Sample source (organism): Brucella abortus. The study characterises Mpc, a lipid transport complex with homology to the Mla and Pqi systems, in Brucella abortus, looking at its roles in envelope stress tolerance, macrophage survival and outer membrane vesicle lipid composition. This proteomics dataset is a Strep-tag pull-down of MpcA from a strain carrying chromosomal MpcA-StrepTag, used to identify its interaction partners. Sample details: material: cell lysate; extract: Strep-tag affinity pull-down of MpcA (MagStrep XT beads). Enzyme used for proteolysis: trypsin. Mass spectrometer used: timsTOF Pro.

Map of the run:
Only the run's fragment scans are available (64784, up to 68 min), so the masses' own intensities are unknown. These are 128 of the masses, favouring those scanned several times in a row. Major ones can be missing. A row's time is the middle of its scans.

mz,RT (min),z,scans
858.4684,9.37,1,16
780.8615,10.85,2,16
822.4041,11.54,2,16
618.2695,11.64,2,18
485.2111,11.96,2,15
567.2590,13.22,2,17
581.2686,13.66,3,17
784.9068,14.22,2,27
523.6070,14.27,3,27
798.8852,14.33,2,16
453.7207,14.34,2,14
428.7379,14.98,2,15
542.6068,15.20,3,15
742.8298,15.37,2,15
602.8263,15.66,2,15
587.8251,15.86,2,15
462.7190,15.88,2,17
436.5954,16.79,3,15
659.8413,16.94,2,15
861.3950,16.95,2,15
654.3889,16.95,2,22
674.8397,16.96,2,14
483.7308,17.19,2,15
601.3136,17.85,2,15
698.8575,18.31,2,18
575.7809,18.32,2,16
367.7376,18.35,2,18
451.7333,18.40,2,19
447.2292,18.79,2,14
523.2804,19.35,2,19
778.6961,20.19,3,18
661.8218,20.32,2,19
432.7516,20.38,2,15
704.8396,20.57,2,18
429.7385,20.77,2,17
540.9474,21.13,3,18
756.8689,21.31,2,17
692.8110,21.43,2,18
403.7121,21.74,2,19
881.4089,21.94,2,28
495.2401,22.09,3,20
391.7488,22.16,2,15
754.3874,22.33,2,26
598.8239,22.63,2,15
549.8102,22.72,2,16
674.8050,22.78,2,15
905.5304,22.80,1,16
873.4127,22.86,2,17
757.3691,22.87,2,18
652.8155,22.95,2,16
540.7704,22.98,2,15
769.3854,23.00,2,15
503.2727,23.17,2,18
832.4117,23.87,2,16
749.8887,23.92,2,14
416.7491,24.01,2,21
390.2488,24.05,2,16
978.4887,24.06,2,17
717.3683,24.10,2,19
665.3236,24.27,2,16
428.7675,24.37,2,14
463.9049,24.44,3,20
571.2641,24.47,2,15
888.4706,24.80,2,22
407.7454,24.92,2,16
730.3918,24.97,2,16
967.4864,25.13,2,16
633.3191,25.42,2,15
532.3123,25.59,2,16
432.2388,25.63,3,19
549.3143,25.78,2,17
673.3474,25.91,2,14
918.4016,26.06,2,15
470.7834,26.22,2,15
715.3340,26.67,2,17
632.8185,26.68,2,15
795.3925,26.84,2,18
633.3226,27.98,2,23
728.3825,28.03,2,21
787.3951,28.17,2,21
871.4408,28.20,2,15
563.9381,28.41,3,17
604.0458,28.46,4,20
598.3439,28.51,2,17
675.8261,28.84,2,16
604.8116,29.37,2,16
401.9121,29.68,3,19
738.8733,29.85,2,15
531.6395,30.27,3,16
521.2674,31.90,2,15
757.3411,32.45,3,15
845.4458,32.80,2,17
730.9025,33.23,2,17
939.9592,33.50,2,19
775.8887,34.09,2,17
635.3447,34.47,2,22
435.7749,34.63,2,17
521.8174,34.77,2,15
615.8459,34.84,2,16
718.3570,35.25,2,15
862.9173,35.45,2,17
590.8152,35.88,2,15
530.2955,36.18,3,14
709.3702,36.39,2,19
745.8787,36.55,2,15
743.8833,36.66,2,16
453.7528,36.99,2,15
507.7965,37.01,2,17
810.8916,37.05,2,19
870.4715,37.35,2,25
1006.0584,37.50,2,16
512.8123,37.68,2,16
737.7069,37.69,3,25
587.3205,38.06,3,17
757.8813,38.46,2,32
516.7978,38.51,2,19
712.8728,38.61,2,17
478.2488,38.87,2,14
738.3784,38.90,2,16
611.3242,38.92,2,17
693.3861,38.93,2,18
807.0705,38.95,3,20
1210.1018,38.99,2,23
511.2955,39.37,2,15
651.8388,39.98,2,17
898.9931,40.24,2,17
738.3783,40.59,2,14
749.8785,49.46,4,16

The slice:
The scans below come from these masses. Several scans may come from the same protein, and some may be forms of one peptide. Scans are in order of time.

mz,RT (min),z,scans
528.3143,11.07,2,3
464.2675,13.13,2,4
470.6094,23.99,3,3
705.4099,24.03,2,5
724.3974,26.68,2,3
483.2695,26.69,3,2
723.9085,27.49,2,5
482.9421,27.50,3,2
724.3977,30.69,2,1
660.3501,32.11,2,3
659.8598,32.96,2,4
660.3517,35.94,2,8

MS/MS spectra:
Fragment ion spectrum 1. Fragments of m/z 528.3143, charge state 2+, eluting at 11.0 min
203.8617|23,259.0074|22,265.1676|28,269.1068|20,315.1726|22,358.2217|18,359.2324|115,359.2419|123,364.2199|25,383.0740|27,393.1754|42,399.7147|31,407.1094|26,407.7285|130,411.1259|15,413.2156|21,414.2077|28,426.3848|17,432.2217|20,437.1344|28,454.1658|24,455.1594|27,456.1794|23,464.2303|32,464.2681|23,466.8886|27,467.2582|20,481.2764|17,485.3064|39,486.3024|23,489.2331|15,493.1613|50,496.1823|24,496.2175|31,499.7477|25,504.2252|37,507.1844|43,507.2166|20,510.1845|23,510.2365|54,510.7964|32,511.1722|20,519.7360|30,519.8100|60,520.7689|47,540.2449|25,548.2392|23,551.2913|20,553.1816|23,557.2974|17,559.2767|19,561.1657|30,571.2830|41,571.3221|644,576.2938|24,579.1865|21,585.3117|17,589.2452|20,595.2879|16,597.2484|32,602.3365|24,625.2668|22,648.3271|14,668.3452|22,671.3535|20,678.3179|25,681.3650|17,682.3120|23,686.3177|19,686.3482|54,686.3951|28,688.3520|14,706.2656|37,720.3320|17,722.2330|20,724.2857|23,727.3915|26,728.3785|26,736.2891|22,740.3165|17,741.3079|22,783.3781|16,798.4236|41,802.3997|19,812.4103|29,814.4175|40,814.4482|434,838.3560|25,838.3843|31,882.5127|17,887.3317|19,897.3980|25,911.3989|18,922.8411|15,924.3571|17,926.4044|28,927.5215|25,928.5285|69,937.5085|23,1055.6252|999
Assigned peaks: [(359.24, "y3 +LAR"), (571.32, "y5 +PD"), (686.35, "y6 +D"), (814.45, "y7 +K"), (407.73, "y7++"), (927.52, "y8 +I"), (464.27, "y8++"), (485.31, "b4"), (668.35, "y6-H2O"), (519.81, "parent-NH3++"), (1055.63, "parent")]
Peptide: KIKDPDLAR
Estimated confidence: 0.98
Competing matches: none
Source protein: Outer membrane protein assembly factor BamA (bamA, Q57CY5)

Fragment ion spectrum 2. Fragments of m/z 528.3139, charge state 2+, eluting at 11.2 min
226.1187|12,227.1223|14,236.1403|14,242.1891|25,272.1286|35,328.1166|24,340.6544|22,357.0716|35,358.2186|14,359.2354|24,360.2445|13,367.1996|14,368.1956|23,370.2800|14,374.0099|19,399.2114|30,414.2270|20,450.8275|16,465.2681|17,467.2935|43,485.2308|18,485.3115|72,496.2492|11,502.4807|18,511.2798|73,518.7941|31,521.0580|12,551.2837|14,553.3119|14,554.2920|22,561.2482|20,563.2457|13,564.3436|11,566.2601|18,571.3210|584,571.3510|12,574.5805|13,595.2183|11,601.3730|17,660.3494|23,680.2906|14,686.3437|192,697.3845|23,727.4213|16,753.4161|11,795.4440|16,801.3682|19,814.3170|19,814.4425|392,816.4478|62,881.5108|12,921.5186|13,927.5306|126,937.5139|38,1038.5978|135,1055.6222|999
The same precursor as scan 1 and at about the same time. Shared peaks include that scan's b4, y3, y5, y6, y7 and y8.
Assigned peaks: [(359.24, "y3 +LAR"), (571.32, "y5 +PD"), (686.34, "y6 +D"), (814.44, "y7 +K"), (927.53, "y8 +I"), (242.19, "b2 +KI"), (370.28, "b3 +K"), (485.31, "b4 +D"), (697.38, "b6 +PD"), (881.51, "b8 +LA"), (553.31, "y5-H2O"), (554.29, "y5-NH3"), (399.21, "y7-NH3++"), (467.29, "b4-H2O"), (564.34, "b5-H2O"), (1055.62, "parent"), (328.12, "int. DPD")]
Peptide: KIKDPDLAR
Estimated confidence: 0.99
Competing matches: none
Source protein: Outer membrane protein assembly factor BamA (bamA, Q57CY5)

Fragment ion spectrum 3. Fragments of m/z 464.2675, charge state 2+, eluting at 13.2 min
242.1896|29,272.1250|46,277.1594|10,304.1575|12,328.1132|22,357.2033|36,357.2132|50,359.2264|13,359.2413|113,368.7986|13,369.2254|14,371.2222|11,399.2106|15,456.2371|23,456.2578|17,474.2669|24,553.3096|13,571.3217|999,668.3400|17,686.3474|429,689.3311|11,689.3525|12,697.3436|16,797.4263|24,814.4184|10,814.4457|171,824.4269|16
Compared with scan 2, the neutral mass is about 128.09 Da lighter. The peaks in common include that scan's y3, y5, y6 and y7. Moved by the same mass: scan 2's b3 to 242.19 (b2 here), b4 to 357.21 (b3 here).
Assigned peaks: [(359.24, "y3 +LAR"), (474.27, "y4 +D"), (571.32, "y5 +P"), (686.35, "y6 +D"), (814.45, "y7 +K"), (242.19, "b2 +IK"), (357.21, "b3 +D"), (456.26, "y4-H2O"), (553.31, "y5-H2O"), (277.16, "y5-H2O++"), (668.34, "y6-H2O"), (797.43, "y7-NH3"), (399.21, "y7-NH3++"), (328.11, "int. DPD")]
Peptide: IKDPDLAR
Estimated confidence: 0.99
Competing matches: none
Source protein: Outer membrane protein assembly factor BamA (bamA, Q57CY5)

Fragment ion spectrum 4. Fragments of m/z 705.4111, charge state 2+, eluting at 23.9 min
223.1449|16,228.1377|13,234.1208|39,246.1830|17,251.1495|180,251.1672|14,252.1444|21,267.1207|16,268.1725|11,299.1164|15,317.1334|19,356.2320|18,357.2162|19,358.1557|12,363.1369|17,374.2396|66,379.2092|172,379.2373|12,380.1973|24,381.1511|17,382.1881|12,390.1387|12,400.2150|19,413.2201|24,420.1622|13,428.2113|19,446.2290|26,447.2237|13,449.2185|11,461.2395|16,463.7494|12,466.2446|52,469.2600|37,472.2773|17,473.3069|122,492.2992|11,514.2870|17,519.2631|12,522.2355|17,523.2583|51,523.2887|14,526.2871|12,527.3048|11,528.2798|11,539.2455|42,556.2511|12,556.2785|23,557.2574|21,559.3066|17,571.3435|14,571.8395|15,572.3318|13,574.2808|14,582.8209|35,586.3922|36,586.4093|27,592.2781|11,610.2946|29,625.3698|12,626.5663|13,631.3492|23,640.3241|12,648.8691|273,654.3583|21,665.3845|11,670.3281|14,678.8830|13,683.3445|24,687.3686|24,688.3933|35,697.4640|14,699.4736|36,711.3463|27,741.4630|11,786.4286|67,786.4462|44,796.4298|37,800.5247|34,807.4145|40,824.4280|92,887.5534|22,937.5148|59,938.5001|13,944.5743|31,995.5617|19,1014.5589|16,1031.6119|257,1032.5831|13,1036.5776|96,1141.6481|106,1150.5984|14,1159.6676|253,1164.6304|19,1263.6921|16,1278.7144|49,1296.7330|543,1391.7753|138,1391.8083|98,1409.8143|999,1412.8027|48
Assigned peaks: [(246.18, "y2 +VK"), (374.24, "y3 +Q"), (473.31, "y4 +V"), (586.39, "y5 +I"), (699.47, "y6 +L"), (800.52, "y7 +T"), (887.55, "y8 +S"), (944.57, "y9 +G"), (1031.61, "y10 +S"), (1159.67, "y11 +Q"), (1296.73, "y12 +H"), (648.87, "y12++"), (251.15, "b2 +IH"), (379.21, "b3 +Q"), (466.24, "b4 +S"), (523.26, "b5 +G"), (610.29, "b6 +S"), (711.35, "b7 +T"), (824.43, "b8 +L"), (937.51, "b9 +I"), (469.26, "b9++"), (1036.58, "b10 +V"), (1164.63, "b11 +Q"), (582.82, "b11++"), (1263.69, "b12 +V"), (356.23, "y3-H2O"), (357.22, "y3-NH3"), (1141.65, "y11-H2O"), (571.34, "y11-H2O++"), (1278.71, "y12-H2O"), (449.22, "b4-NH3"), (592.28, "b6-H2O"), (807.41, "b8-NH3"), (683.34, "a7"), (796.43, "a8"), (1409.81, "parent")]
Peptide: IHQSGSTLIVQVK
Estimated confidence: 0.99
Competing matches: none
Source protein: Outer membrane protein assembly factor BamA (bamA, Q57CY5)

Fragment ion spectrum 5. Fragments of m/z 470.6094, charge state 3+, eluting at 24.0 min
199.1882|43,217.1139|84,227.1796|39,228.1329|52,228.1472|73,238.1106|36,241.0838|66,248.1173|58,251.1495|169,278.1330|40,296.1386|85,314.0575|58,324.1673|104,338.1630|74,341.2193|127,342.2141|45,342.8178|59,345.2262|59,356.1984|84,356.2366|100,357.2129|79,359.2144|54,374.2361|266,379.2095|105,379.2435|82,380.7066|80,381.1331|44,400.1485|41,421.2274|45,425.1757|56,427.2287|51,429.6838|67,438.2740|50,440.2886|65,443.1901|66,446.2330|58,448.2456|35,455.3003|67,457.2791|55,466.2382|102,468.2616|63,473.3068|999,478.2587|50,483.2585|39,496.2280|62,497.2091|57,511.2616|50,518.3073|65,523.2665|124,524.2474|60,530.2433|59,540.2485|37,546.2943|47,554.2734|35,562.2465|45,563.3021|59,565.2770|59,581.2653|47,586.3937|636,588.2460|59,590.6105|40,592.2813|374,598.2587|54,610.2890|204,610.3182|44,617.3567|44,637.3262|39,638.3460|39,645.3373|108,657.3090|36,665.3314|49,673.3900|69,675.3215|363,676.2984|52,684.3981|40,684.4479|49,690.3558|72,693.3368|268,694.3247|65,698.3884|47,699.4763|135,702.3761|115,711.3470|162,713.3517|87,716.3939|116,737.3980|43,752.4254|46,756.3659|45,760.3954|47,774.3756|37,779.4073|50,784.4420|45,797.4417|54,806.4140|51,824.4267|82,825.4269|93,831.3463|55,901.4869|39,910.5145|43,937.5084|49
Same neutral mass as scan 4, at another charge and at about the same time. Shared peaks include that scan's b6, b7, b8, b9, y3, y4, y5 and y6.
Assigned peaks: [(374.24, "y3 +QVK"), (473.31, "y4 +V"), (586.39, "y5 +I"), (699.48, "y6 +L"), (251.15, "b2 +IH"), (379.21, "b3 +Q"), (466.24, "b4 +S"), (523.27, "b5 +G"), (610.29, "b6 +S"), (711.35, "b7 +T"), (824.43, "b8 +L"), (937.51, "b9 +I"), (357.21, "y3-NH3"), (455.30, "y4-H2O"), (592.28, "b6-H2O"), (693.34, "b7-H2O"), (694.32, "b7-NH3"), (806.41, "b8-H2O"), (228.13, "int. VQ"), (341.22, "int. IVQ"), (440.29, "int. IVQV")]
Peptide: IHQSGSTLIVQVK
Estimated confidence: 0.99
Competing matches: none
Source protein: Outer membrane protein assembly factor BamA (bamA, Q57CY5)

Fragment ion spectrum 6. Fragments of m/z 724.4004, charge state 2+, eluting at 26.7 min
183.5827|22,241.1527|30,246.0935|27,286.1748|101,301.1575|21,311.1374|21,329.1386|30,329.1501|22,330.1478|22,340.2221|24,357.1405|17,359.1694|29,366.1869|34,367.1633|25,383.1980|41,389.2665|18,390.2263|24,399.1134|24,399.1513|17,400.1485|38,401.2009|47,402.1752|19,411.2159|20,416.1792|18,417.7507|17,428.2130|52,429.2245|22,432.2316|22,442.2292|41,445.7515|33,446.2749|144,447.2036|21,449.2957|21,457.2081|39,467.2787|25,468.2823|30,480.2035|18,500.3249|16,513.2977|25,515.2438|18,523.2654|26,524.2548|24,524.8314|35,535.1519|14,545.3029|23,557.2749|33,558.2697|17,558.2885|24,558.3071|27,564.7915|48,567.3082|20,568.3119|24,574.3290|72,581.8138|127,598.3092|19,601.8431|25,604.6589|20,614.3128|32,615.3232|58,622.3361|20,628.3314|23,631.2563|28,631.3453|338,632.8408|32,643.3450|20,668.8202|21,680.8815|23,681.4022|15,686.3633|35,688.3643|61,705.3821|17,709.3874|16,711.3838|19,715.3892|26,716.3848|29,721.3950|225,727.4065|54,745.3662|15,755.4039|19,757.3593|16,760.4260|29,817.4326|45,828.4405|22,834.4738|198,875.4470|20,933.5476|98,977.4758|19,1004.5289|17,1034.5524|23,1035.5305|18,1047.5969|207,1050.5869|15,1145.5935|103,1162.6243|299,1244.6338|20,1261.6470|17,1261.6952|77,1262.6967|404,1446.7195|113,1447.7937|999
Assigned peaks: [(446.27, "y4"), (574.33, "y5 +Q"), (721.40, "y6 +F"), (834.47, "y7 +L"), (417.75, "y7++"), (933.55, "y8 +V"), (467.28, "y8++"), (1047.60, "y9 +N"), (1162.62, "y10 +N(deam)"), (581.81, "y10++"), (1261.70, "y11 +V"), (631.35, "y11++"), (680.88, "y12++ +V"), (286.17, "b3 +SVV"), (401.20, "b4 +N(deam)"), (515.24, "b5 +N"), (614.31, "b6 +V"), (727.41, "b7 +L"), (1145.59, "y10-NH3"), (383.20, "b4-H2O"), (709.39, "b7-H2O"), (715.39, "parent-H2O++"), (1447.79, "parent"), (428.21, "int. VVN(deam)N"), (442.23, "int. N(deam)NVL")]
Peptide: SVVN(deam)NVLFQGNKK
Estimated confidence: 0.99
Competing matches: none
Source protein: Outer membrane protein assembly factor BamA (bamA, Q57CY5)

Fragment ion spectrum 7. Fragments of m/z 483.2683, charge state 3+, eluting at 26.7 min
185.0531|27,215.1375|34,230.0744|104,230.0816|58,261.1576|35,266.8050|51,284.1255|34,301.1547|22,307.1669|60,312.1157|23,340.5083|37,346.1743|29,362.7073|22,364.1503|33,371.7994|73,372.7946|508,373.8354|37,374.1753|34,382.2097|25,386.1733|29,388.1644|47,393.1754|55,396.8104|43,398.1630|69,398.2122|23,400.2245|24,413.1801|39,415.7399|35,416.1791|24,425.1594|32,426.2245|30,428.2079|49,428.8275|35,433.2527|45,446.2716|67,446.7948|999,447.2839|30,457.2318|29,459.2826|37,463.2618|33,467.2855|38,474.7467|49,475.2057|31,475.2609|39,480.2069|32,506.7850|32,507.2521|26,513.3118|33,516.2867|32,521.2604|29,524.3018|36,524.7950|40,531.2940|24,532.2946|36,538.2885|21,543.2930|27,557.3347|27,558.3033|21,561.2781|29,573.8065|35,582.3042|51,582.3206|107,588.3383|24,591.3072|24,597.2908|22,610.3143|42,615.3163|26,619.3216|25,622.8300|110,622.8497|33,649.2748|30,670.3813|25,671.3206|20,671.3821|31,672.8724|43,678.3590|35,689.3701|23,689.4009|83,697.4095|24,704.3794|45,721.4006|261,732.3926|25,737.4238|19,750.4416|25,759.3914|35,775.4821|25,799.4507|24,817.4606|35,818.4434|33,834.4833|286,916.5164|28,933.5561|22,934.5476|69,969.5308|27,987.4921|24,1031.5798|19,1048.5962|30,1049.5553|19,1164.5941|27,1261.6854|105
Same neutral mass as scan 6, in a different charge state and at about the same time. A modification may sit on another residue here, which would move the fragments between the two sites. Shared peaks include scan 6's y4, y6, y7, y8, y8++ and y11.
Assigned peaks: [(446.27, "y4"), (721.40, "y6 +FQ"), (834.48, "y7 +L"), (933.56, "y8 +V"), (467.29, "y8++"), (1048.60, "y9 +N(deam)"), (524.80, "y9++"), (1261.69, "y11 +VN"), (400.22, "b4"), (704.38, "y6-NH3"), (817.46, "y7-NH3"), (916.52, "y8-NH3"), (516.29, "y9-NH3++"), (622.83, "y11-NH3++"), (382.21, "b4-H2O"), (597.29, "b6-NH3")]
Peptide: SVVNN(deam)VLFQGNKK
Estimated confidence: 0.90
Competing matches: SVVN(deam)NVLFQGNKK (confidence 0.05)
Source protein: Outer membrane protein assembly factor BamA (bamA, Q57CY5)

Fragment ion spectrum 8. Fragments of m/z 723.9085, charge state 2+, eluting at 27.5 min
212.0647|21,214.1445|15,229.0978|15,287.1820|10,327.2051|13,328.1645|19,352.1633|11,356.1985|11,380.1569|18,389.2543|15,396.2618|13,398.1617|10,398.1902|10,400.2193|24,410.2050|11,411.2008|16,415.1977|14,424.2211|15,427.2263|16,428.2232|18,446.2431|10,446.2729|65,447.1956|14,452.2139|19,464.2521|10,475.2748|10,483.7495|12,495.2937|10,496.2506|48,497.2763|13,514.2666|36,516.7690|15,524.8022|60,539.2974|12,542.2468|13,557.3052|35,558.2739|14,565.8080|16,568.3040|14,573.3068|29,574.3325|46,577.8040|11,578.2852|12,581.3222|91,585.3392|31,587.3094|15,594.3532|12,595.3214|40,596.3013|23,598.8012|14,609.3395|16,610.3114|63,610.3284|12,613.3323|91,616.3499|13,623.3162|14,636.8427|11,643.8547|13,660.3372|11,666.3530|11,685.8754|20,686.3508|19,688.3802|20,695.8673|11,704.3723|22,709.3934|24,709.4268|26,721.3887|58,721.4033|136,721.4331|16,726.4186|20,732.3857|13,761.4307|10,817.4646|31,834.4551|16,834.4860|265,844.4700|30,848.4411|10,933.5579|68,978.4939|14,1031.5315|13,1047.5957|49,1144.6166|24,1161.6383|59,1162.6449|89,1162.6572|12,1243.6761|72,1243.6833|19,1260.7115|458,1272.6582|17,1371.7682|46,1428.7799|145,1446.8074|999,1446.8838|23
Relative to scan 7, this peptide measures about 0.98 Da lighter. The peaks in common include scan 7's b4, y4, y6, y7 and y8. Shifted by that mass: scan 7's y9 to 1047.60, y11 to 1260.71.
Assigned peaks: [(389.25, "y3 +NKK"), (446.27, "y4 +G"), (574.33, "y5 +Q"), (721.40, "y6 +F"), (834.49, "y7 +L"), (933.56, "y8 +V"), (1047.60, "y9 +N"), (1161.64, "y10 +N"), (581.32, "y10++"), (1260.71, "y11 +V"), (400.22, "b4"), (514.27, "b5 +N"), (613.33, "b6 +V"), (726.42, "b7 +L"), (557.31, "y5-NH3"), (704.37, "y6-NH3"), (817.46, "y7-NH3"), (1144.62, "y10-NH3"), (1243.68, "y11-NH3"), (496.25, "b5-H2O"), (595.32, "b6-H2O"), (596.30, "b6-NH3"), (709.39, "b7-NH3"), (585.34, "a6"), (1446.81, "parent"), (327.21, "int. NVL"), (328.16, "int. VNN"), (428.22, "int. QGNK"), (446.24, "int. LFQG")]
Peptide: SVVNNVLFQGNKK
Estimated confidence: 0.99
Competing matches: none
Source protein: Outer membrane protein assembly factor BamA (bamA, Q57CY5)

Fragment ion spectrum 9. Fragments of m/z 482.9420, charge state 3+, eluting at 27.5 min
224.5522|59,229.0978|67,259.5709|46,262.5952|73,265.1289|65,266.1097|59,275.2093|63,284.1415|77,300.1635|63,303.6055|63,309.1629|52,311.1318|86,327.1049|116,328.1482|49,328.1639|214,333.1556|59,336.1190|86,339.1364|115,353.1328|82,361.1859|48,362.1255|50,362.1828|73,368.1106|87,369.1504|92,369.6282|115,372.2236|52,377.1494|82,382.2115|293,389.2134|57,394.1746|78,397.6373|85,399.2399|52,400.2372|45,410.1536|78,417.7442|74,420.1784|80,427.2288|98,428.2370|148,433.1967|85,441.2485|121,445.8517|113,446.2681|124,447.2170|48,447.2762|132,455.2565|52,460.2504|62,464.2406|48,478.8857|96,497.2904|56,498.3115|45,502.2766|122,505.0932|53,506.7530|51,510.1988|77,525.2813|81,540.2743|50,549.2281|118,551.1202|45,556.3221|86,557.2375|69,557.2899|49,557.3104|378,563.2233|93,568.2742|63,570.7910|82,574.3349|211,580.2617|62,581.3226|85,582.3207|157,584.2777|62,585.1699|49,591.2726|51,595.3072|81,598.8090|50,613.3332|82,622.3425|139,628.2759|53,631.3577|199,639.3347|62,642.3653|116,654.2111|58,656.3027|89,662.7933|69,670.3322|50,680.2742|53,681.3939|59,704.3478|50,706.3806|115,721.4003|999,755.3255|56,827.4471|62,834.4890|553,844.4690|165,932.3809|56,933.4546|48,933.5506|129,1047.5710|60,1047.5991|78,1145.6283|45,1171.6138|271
Same neutral mass as scan 8, at another charge and at about the same time. Shared peaks include scan 8's b6, y4, y5, y6, y7, y8, y9 and y10++.
Assigned peaks: [(275.21, "y2 +KK"), (446.27, "y4 +GN"), (574.33, "y5 +Q"), (721.40, "y6 +F"), (834.49, "y7 +L"), (417.74, "y7++"), (933.55, "y8 +V"), (1047.60, "y9 +N"), (581.32, "y10++ +N"), (613.33, "b6"), (372.22, "y3-NH3"), (557.31, "y5-NH3"), (622.34, "y11-NH3++"), (382.21, "b4-H2O"), (328.16, "int. VNN"), (333.16, "int. FQG"), (427.23, "int. VVNN"), (441.25, "int. NNVL")]
Peptide: SVVNNVLFQGNKK
Estimated confidence: 0.99
Competing matches: none
Source protein: Outer membrane protein assembly factor BamA (bamA, Q57CY5)

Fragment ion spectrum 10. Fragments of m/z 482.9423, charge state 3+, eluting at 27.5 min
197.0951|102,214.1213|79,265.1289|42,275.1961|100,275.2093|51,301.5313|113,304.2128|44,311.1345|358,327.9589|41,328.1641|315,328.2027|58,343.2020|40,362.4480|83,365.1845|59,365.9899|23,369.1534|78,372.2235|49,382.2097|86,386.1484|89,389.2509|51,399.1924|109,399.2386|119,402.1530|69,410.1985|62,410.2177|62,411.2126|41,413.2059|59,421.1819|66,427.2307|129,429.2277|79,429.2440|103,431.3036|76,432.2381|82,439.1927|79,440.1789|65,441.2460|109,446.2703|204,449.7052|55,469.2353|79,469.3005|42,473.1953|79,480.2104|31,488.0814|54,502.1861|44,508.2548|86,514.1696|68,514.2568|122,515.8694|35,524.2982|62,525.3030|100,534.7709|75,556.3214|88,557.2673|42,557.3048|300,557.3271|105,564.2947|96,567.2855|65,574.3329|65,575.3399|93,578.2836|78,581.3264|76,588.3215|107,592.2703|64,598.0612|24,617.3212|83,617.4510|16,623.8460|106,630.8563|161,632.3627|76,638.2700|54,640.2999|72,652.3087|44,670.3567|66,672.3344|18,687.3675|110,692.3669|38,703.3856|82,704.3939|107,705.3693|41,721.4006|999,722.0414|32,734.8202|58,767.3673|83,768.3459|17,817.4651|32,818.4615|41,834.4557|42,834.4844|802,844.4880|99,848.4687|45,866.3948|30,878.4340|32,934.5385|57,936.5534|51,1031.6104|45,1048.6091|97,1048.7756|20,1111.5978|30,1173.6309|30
The same precursor as scan 9 and at about the same time. Shared peaks include scan 9's y2, y4, y5, y6, y7 and y10++.
Assigned peaks: [(275.21, "y2 +KK"), (389.25, "y3 +N"), (446.27, "y4 +G"), (574.33, "y5 +Q"), (721.40, "y6 +F"), (834.48, "y7 +L"), (524.30, "y9++ +NV"), (581.33, "y10++ +N"), (630.86, "y11++ +V"), (514.26, "b5"), (372.22, "y3-NH3"), (429.24, "y4-NH3"), (557.30, "y5-NH3"), (817.47, "y7-NH3"), (382.21, "b4-H2O"), (328.16, "int. VNN"), (427.23, "int. VVNN"), (441.25, "int. NNVL")]
Peptide: SVVNNVLFQGNKK
Estimated confidence: 0.99
Competing matches: none
Source protein: Outer membrane protein assembly factor BamA (bamA, Q57CY5)

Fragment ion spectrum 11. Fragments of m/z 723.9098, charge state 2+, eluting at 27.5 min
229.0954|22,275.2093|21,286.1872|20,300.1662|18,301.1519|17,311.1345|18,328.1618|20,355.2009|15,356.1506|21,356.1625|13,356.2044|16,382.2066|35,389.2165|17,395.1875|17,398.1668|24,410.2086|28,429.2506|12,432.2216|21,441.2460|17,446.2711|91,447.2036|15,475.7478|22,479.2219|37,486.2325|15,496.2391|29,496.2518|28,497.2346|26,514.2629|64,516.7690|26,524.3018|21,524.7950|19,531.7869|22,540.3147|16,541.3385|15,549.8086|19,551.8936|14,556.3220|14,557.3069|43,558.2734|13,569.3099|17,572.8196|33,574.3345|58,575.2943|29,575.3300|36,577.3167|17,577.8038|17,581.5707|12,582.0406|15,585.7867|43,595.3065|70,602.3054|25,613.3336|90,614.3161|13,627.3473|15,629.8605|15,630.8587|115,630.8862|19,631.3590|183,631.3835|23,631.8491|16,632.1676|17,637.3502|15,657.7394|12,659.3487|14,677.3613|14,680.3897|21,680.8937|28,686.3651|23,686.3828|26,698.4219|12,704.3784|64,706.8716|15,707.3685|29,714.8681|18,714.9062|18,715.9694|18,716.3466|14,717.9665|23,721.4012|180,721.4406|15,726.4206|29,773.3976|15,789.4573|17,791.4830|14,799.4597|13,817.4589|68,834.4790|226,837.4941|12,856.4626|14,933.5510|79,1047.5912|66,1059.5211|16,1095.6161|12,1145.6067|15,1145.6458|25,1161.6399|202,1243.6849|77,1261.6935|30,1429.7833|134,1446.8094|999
Same neutral mass as scan 10, at another charge and at about the same time. The peaks in common include scan 10's b5, y2, y4, y5, y6, y7, y9++ and y11++.
Assigned peaks: [(275.21, "y2 +KK"), (446.27, "y4 +GN"), (574.33, "y5 +Q"), (721.40, "y6 +F"), (834.48, "y7 +L"), (933.55, "y8 +V"), (1047.59, "y9 +N"), (524.30, "y9++"), (1161.64, "y10 +N"), (630.86, "y11++ +V"), (680.39, "y12++ +V"), (514.26, "b5"), (613.33, "b6 +V"), (726.42, "b7 +L"), (429.25, "y4-NH3"), (557.31, "y5-NH3"), (704.38, "y6-NH3"), (817.46, "y7-NH3"), (572.82, "y10-NH3++"), (1243.68, "y11-NH3"), (382.21, "b4-H2O"), (496.25, "b5-H2O"), (497.23, "b5-NH3"), (856.46, "b8-NH3"), (698.42, "a7"), (714.91, "parent-H2O++"), (1446.81, "parent"), (300.17, "int. GNK"), (328.16, "int. VNN"), (389.22, "int. LFQ"), (441.25, "int. NNVL"), (680.89, "y12++ iso1")]
Peptide: SVVNNVLFQGNKK
Estimated confidence: 0.99
Competing matches: none
Source protein: Outer membrane protein assembly factor BamA (bamA, Q57CY5)

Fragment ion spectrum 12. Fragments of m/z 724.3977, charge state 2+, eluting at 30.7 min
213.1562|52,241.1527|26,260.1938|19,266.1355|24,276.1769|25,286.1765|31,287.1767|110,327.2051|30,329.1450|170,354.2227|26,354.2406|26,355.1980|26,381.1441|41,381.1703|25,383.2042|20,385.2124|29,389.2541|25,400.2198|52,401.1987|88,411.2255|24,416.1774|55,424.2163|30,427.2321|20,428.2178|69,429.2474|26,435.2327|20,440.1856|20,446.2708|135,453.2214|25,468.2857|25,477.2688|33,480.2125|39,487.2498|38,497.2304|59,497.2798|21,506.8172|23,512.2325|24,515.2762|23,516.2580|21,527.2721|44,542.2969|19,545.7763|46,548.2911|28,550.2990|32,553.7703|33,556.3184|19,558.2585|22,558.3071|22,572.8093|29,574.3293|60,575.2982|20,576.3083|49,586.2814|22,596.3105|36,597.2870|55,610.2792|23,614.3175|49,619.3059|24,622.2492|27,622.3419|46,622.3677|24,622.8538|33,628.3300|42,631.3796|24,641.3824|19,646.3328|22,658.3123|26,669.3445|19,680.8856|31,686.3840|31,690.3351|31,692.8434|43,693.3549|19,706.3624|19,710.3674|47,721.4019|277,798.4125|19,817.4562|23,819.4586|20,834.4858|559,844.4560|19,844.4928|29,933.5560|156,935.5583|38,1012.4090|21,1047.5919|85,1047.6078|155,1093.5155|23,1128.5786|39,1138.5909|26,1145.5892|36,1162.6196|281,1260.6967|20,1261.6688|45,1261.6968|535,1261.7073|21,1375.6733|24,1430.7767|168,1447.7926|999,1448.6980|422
Same neutral mass as scan 7, at another charge, but 4 min later. A modification may sit on another residue here, which would move the fragments between the two sites. Recurring here: that scan's y4, y6, y7, y8 and y11.
Assigned peaks: [(389.25, "y3 +NKK"), (446.27, "y4 +G"), (574.33, "y5 +Q"), (721.40, "y6 +F"), (834.49, "y7 +L"), (933.56, "y8 +V"), (1047.59, "y9 +N"), (1162.62, "y10 +N(deam)"), (1261.70, "y11 +V"), (680.89, "y12++ +V"), (286.18, "b3 +SVV"), (401.20, "b4 +N(deam)"), (614.32, "b6 +NV"), (429.25, "y4-NH3"), (817.46, "y7-NH3"), (1145.59, "y10-NH3"), (497.23, "b5-H2O"), (596.31, "b6-H2O"), (597.29, "b6-NH3"), (710.37, "b7-NH3"), (1447.79, "parent"), (327.21, "int. NVL"), (329.15, "int. VN(deam)N"), (428.22, "int. VVN(deam)N")]
Peptide: SVVN(deam)NVLFQGNKK
Estimated confidence: 0.98
Competing matches: none
Source protein: Outer membrane protein assembly factor BamA (bamA, Q57CY5)

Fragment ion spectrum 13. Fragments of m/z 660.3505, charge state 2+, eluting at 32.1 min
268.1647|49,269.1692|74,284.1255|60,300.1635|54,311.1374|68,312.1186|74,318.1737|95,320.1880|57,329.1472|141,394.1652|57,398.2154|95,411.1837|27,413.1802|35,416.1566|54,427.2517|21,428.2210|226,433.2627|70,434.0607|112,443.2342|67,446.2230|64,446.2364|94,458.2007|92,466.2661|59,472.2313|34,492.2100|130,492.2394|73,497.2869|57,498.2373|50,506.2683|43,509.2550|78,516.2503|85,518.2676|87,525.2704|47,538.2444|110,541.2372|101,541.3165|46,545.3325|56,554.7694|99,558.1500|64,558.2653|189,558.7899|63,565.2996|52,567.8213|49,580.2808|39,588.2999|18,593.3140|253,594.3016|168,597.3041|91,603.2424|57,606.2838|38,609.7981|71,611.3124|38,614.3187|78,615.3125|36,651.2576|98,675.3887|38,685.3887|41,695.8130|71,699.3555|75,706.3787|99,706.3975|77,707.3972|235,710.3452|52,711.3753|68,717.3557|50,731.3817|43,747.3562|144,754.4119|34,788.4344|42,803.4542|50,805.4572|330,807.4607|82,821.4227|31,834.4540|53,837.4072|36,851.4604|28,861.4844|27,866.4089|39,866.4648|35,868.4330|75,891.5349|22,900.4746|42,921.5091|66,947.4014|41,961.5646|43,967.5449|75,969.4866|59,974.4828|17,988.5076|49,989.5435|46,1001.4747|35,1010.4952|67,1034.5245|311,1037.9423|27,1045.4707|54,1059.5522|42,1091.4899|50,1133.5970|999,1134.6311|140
Relative to scan 12, this peptide measures about 128.09 Da lighter. The peaks in common include scan 12's b6. Moved by the same mass: that scan's y4 to 318.17 (y3 here), y5 to 446.24 (y4 here), y6 to 593.31 (y5 here), y7 to 706.40 (y6 here), y8 to 805.46 (y7 here).
Assigned peaks: [(318.17, "y3 +GNK"), (446.24, "y4 +Q"), (593.31, "y5 +F"), (706.40, "y6 +L"), (805.46, "y7 +V"), (1034.52, "y9 +N(deam)N"), (1133.60, "y10 +V"), (614.32, "b6"), (1059.55, "b10"), (788.43, "y7-NH3"), (509.26, "y9-NH3++"), (558.79, "y10-NH3++"), (268.16, "b3-H2O"), (329.15, "int. VN(deam)N")]
Peptide: SVVN(deam)NVLFQGNK
Estimated confidence: 0.55
Competing matches: SVVNN(deam)VLFQGNK (confidence 0.40)
Source protein: Outer membrane protein assembly factor BamA (bamA, Q57CY5)

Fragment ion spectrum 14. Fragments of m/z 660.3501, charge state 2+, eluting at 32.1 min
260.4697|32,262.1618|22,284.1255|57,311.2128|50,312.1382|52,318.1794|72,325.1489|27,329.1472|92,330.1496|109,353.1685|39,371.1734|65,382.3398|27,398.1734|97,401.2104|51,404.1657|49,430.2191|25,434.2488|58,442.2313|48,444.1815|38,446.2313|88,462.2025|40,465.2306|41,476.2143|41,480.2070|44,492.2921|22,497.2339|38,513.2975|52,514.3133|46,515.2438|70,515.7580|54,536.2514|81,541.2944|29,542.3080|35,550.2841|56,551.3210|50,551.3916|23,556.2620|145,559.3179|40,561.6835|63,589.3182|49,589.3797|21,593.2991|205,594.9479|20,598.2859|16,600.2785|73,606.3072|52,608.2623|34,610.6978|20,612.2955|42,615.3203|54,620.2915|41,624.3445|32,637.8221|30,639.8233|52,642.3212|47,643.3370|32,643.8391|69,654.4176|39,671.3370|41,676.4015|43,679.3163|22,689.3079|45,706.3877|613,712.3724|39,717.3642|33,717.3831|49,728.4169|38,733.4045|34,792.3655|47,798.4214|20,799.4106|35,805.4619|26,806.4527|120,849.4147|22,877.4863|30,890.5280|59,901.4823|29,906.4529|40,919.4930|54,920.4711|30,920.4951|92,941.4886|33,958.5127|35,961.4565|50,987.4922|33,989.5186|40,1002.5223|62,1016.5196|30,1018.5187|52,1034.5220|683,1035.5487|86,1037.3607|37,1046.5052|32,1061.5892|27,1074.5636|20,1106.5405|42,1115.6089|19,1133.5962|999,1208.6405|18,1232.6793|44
Against scan 12, the neutral mass is about 128.10 Da lighter. Shifted by that mass: scan 12's y4 to 318.18 (y3 here), y5 to 446.23 (y4 here), y6 to 593.30 (y5 here), y7 to 706.39 (y6 here), y8 to 805.46 (y7 here).
Assigned peaks: [(318.18, "y3 +GNK"), (446.23, "y4 +Q"), (593.30, "y5 +F"), (706.39, "y6 +L"), (805.46, "y7 +V"), (919.49, "y8 +N"), (1034.52, "y9 +N(deam)"), (1133.60, "y10 +V"), (1232.68, "y11 +V"), (401.21, "b4"), (515.24, "b5 +N"), (1002.52, "b9"), (497.23, "b5-H2O"), (329.15, "int. VN(deam)N"), (442.23, "int. N(deam)NVL")]
Peptide: SVVN(deam)NVLFQGNK
Estimated confidence: 0.95
Competing matches: none
Source protein: Outer membrane protein assembly factor BamA (bamA, Q57CY5)

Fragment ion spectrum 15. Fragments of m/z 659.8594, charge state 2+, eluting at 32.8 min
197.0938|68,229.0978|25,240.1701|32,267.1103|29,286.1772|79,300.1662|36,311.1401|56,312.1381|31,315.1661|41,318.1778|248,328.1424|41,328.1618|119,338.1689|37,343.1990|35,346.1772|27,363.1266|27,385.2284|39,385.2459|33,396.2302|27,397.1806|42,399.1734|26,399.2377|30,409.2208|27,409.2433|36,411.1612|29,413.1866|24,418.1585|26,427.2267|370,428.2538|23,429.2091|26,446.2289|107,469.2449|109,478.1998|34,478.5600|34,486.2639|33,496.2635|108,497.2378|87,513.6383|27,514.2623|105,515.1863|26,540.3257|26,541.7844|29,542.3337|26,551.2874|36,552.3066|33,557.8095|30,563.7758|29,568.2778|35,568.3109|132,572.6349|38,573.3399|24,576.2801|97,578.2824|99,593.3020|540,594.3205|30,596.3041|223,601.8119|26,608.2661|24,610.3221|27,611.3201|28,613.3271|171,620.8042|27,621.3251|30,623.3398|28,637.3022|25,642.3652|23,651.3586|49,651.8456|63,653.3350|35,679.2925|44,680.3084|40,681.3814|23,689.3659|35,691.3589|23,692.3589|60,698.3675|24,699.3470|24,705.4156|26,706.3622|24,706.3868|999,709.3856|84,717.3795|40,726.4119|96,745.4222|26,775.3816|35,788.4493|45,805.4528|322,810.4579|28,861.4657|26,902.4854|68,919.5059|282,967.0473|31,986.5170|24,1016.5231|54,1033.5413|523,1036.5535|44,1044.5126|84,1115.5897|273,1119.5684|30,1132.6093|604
Against scan 14, this peptide measures about 0.98 Da lighter. Recurring here: scan 14's y3, y4, y5, y6, y7 and y8. Moved by the same mass: that scan's b5 to 514.26, y9 to 1033.54, y10 to 1132.61.
Assigned peaks: [(318.18, "y3 +GNK"), (446.23, "y4 +Q"), (593.30, "y5 +F"), (706.39, "y6 +L"), (805.45, "y7 +V"), (919.51, "y8 +N"), (1033.54, "y9 +N"), (1132.61, "y10 +V"), (286.18, "b3 +SVV"), (514.26, "b5 +NN"), (613.33, "b6 +V"), (726.41, "b7 +L"), (300.17, "y3-H2O"), (429.21, "y4-NH3"), (576.28, "y5-NH3"), (689.37, "y6-NH3"), (902.49, "y8-NH3"), (1016.52, "y9-NH3"), (1115.59, "y10-NH3"), (497.24, "b5-NH3"), (596.30, "b6-NH3"), (709.39, "b7-NH3"), (486.26, "a5"), (328.16, "int. VNN"), (427.23, "int. VVNN")]
Peptide: SVVNNVLFQGNK
Estimated confidence: 0.99
Competing matches: none
Source protein: Outer membrane protein assembly factor BamA (bamA, Q57CY5)

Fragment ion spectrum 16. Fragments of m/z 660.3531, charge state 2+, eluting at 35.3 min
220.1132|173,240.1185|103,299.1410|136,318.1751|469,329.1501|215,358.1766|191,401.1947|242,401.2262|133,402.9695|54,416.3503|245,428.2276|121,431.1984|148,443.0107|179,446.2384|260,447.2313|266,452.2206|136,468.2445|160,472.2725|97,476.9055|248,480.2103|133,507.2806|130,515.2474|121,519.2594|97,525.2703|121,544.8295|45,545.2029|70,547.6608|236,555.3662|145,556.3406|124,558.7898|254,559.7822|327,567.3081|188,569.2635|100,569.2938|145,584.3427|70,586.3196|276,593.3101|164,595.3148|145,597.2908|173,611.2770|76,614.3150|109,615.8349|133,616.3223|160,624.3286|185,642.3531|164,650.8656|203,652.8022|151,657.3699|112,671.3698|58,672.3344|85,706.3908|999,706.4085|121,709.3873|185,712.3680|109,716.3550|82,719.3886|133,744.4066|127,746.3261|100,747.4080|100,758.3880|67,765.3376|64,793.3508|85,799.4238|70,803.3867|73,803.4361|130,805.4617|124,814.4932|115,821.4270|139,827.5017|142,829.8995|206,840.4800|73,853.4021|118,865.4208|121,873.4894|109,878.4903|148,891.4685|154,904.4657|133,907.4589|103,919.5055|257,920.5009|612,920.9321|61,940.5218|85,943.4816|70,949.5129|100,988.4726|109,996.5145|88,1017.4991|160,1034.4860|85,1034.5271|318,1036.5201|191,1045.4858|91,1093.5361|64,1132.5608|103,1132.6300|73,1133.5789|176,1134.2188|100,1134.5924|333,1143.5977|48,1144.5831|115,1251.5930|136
Same precursor as scan 14, but 3 min later. Recurring here: that scan's y3, y4, y5, y6, y7, y8, y9 and y10.
Assigned peaks: [(318.18, "y3 +GNK"), (446.24, "y4 +Q"), (593.31, "y5 +F"), (706.39, "y6 +L"), (805.46, "y7 +V"), (919.51, "y8 +N"), (1034.53, "y9 +N(deam)"), (1133.58, "y10 +V"), (567.31, "y10++"), (515.25, "b5"), (614.32, "b6 +V"), (428.23, "y4-H2O"), (1017.50, "y9-NH3"), (558.79, "y10-NH3++"), (597.29, "b6-NH3"), (709.39, "b7-H2O"), (586.32, "a6")]
Peptide: SVVN(deam)NVLFQGNK
Estimated confidence: 0.85
Competing matches: SVVNN(deam)VLFQGNK (confidence 0.15)
Source protein: Outer membrane protein assembly factor BamA (bamA, Q57CY5)

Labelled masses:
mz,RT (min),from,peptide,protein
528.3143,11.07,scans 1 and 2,KIKDPDLAR,bamA
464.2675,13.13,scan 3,IKDPDLAR,bamA
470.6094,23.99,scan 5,IHQSGSTLIVQVK,bamA
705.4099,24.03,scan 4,IHQSGSTLIVQVK,bamA
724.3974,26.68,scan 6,SVVN(deam)NVLFQGNKK,bamA
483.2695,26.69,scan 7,SVVNN(deam)VLFQGNKK (site uncertain),bamA
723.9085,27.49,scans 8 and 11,SVVNNVLFQGNKK,bamA
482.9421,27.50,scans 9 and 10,SVVNNVLFQGNKK,bamA
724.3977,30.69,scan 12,SVVN(deam)NVLFQGNKK,bamA
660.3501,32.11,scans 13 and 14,SVVN(deam)NVLFQGNK,bamA
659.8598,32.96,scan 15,SVVNNVLFQGNK,bamA
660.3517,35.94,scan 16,SVVN(deam)NVLFQGNK (site uncertain),bamA

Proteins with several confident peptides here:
- Scans 1, 2, 3, 4, 5, 6, 7, 8, 9, 10, 11, 12, 13, 14, 15 and 16: 5 peptides of Outer membrane protein assembly factor BamA (bamA, Q57CY5). These scans cover residues 92-104 and 107-127 of its 781 residues.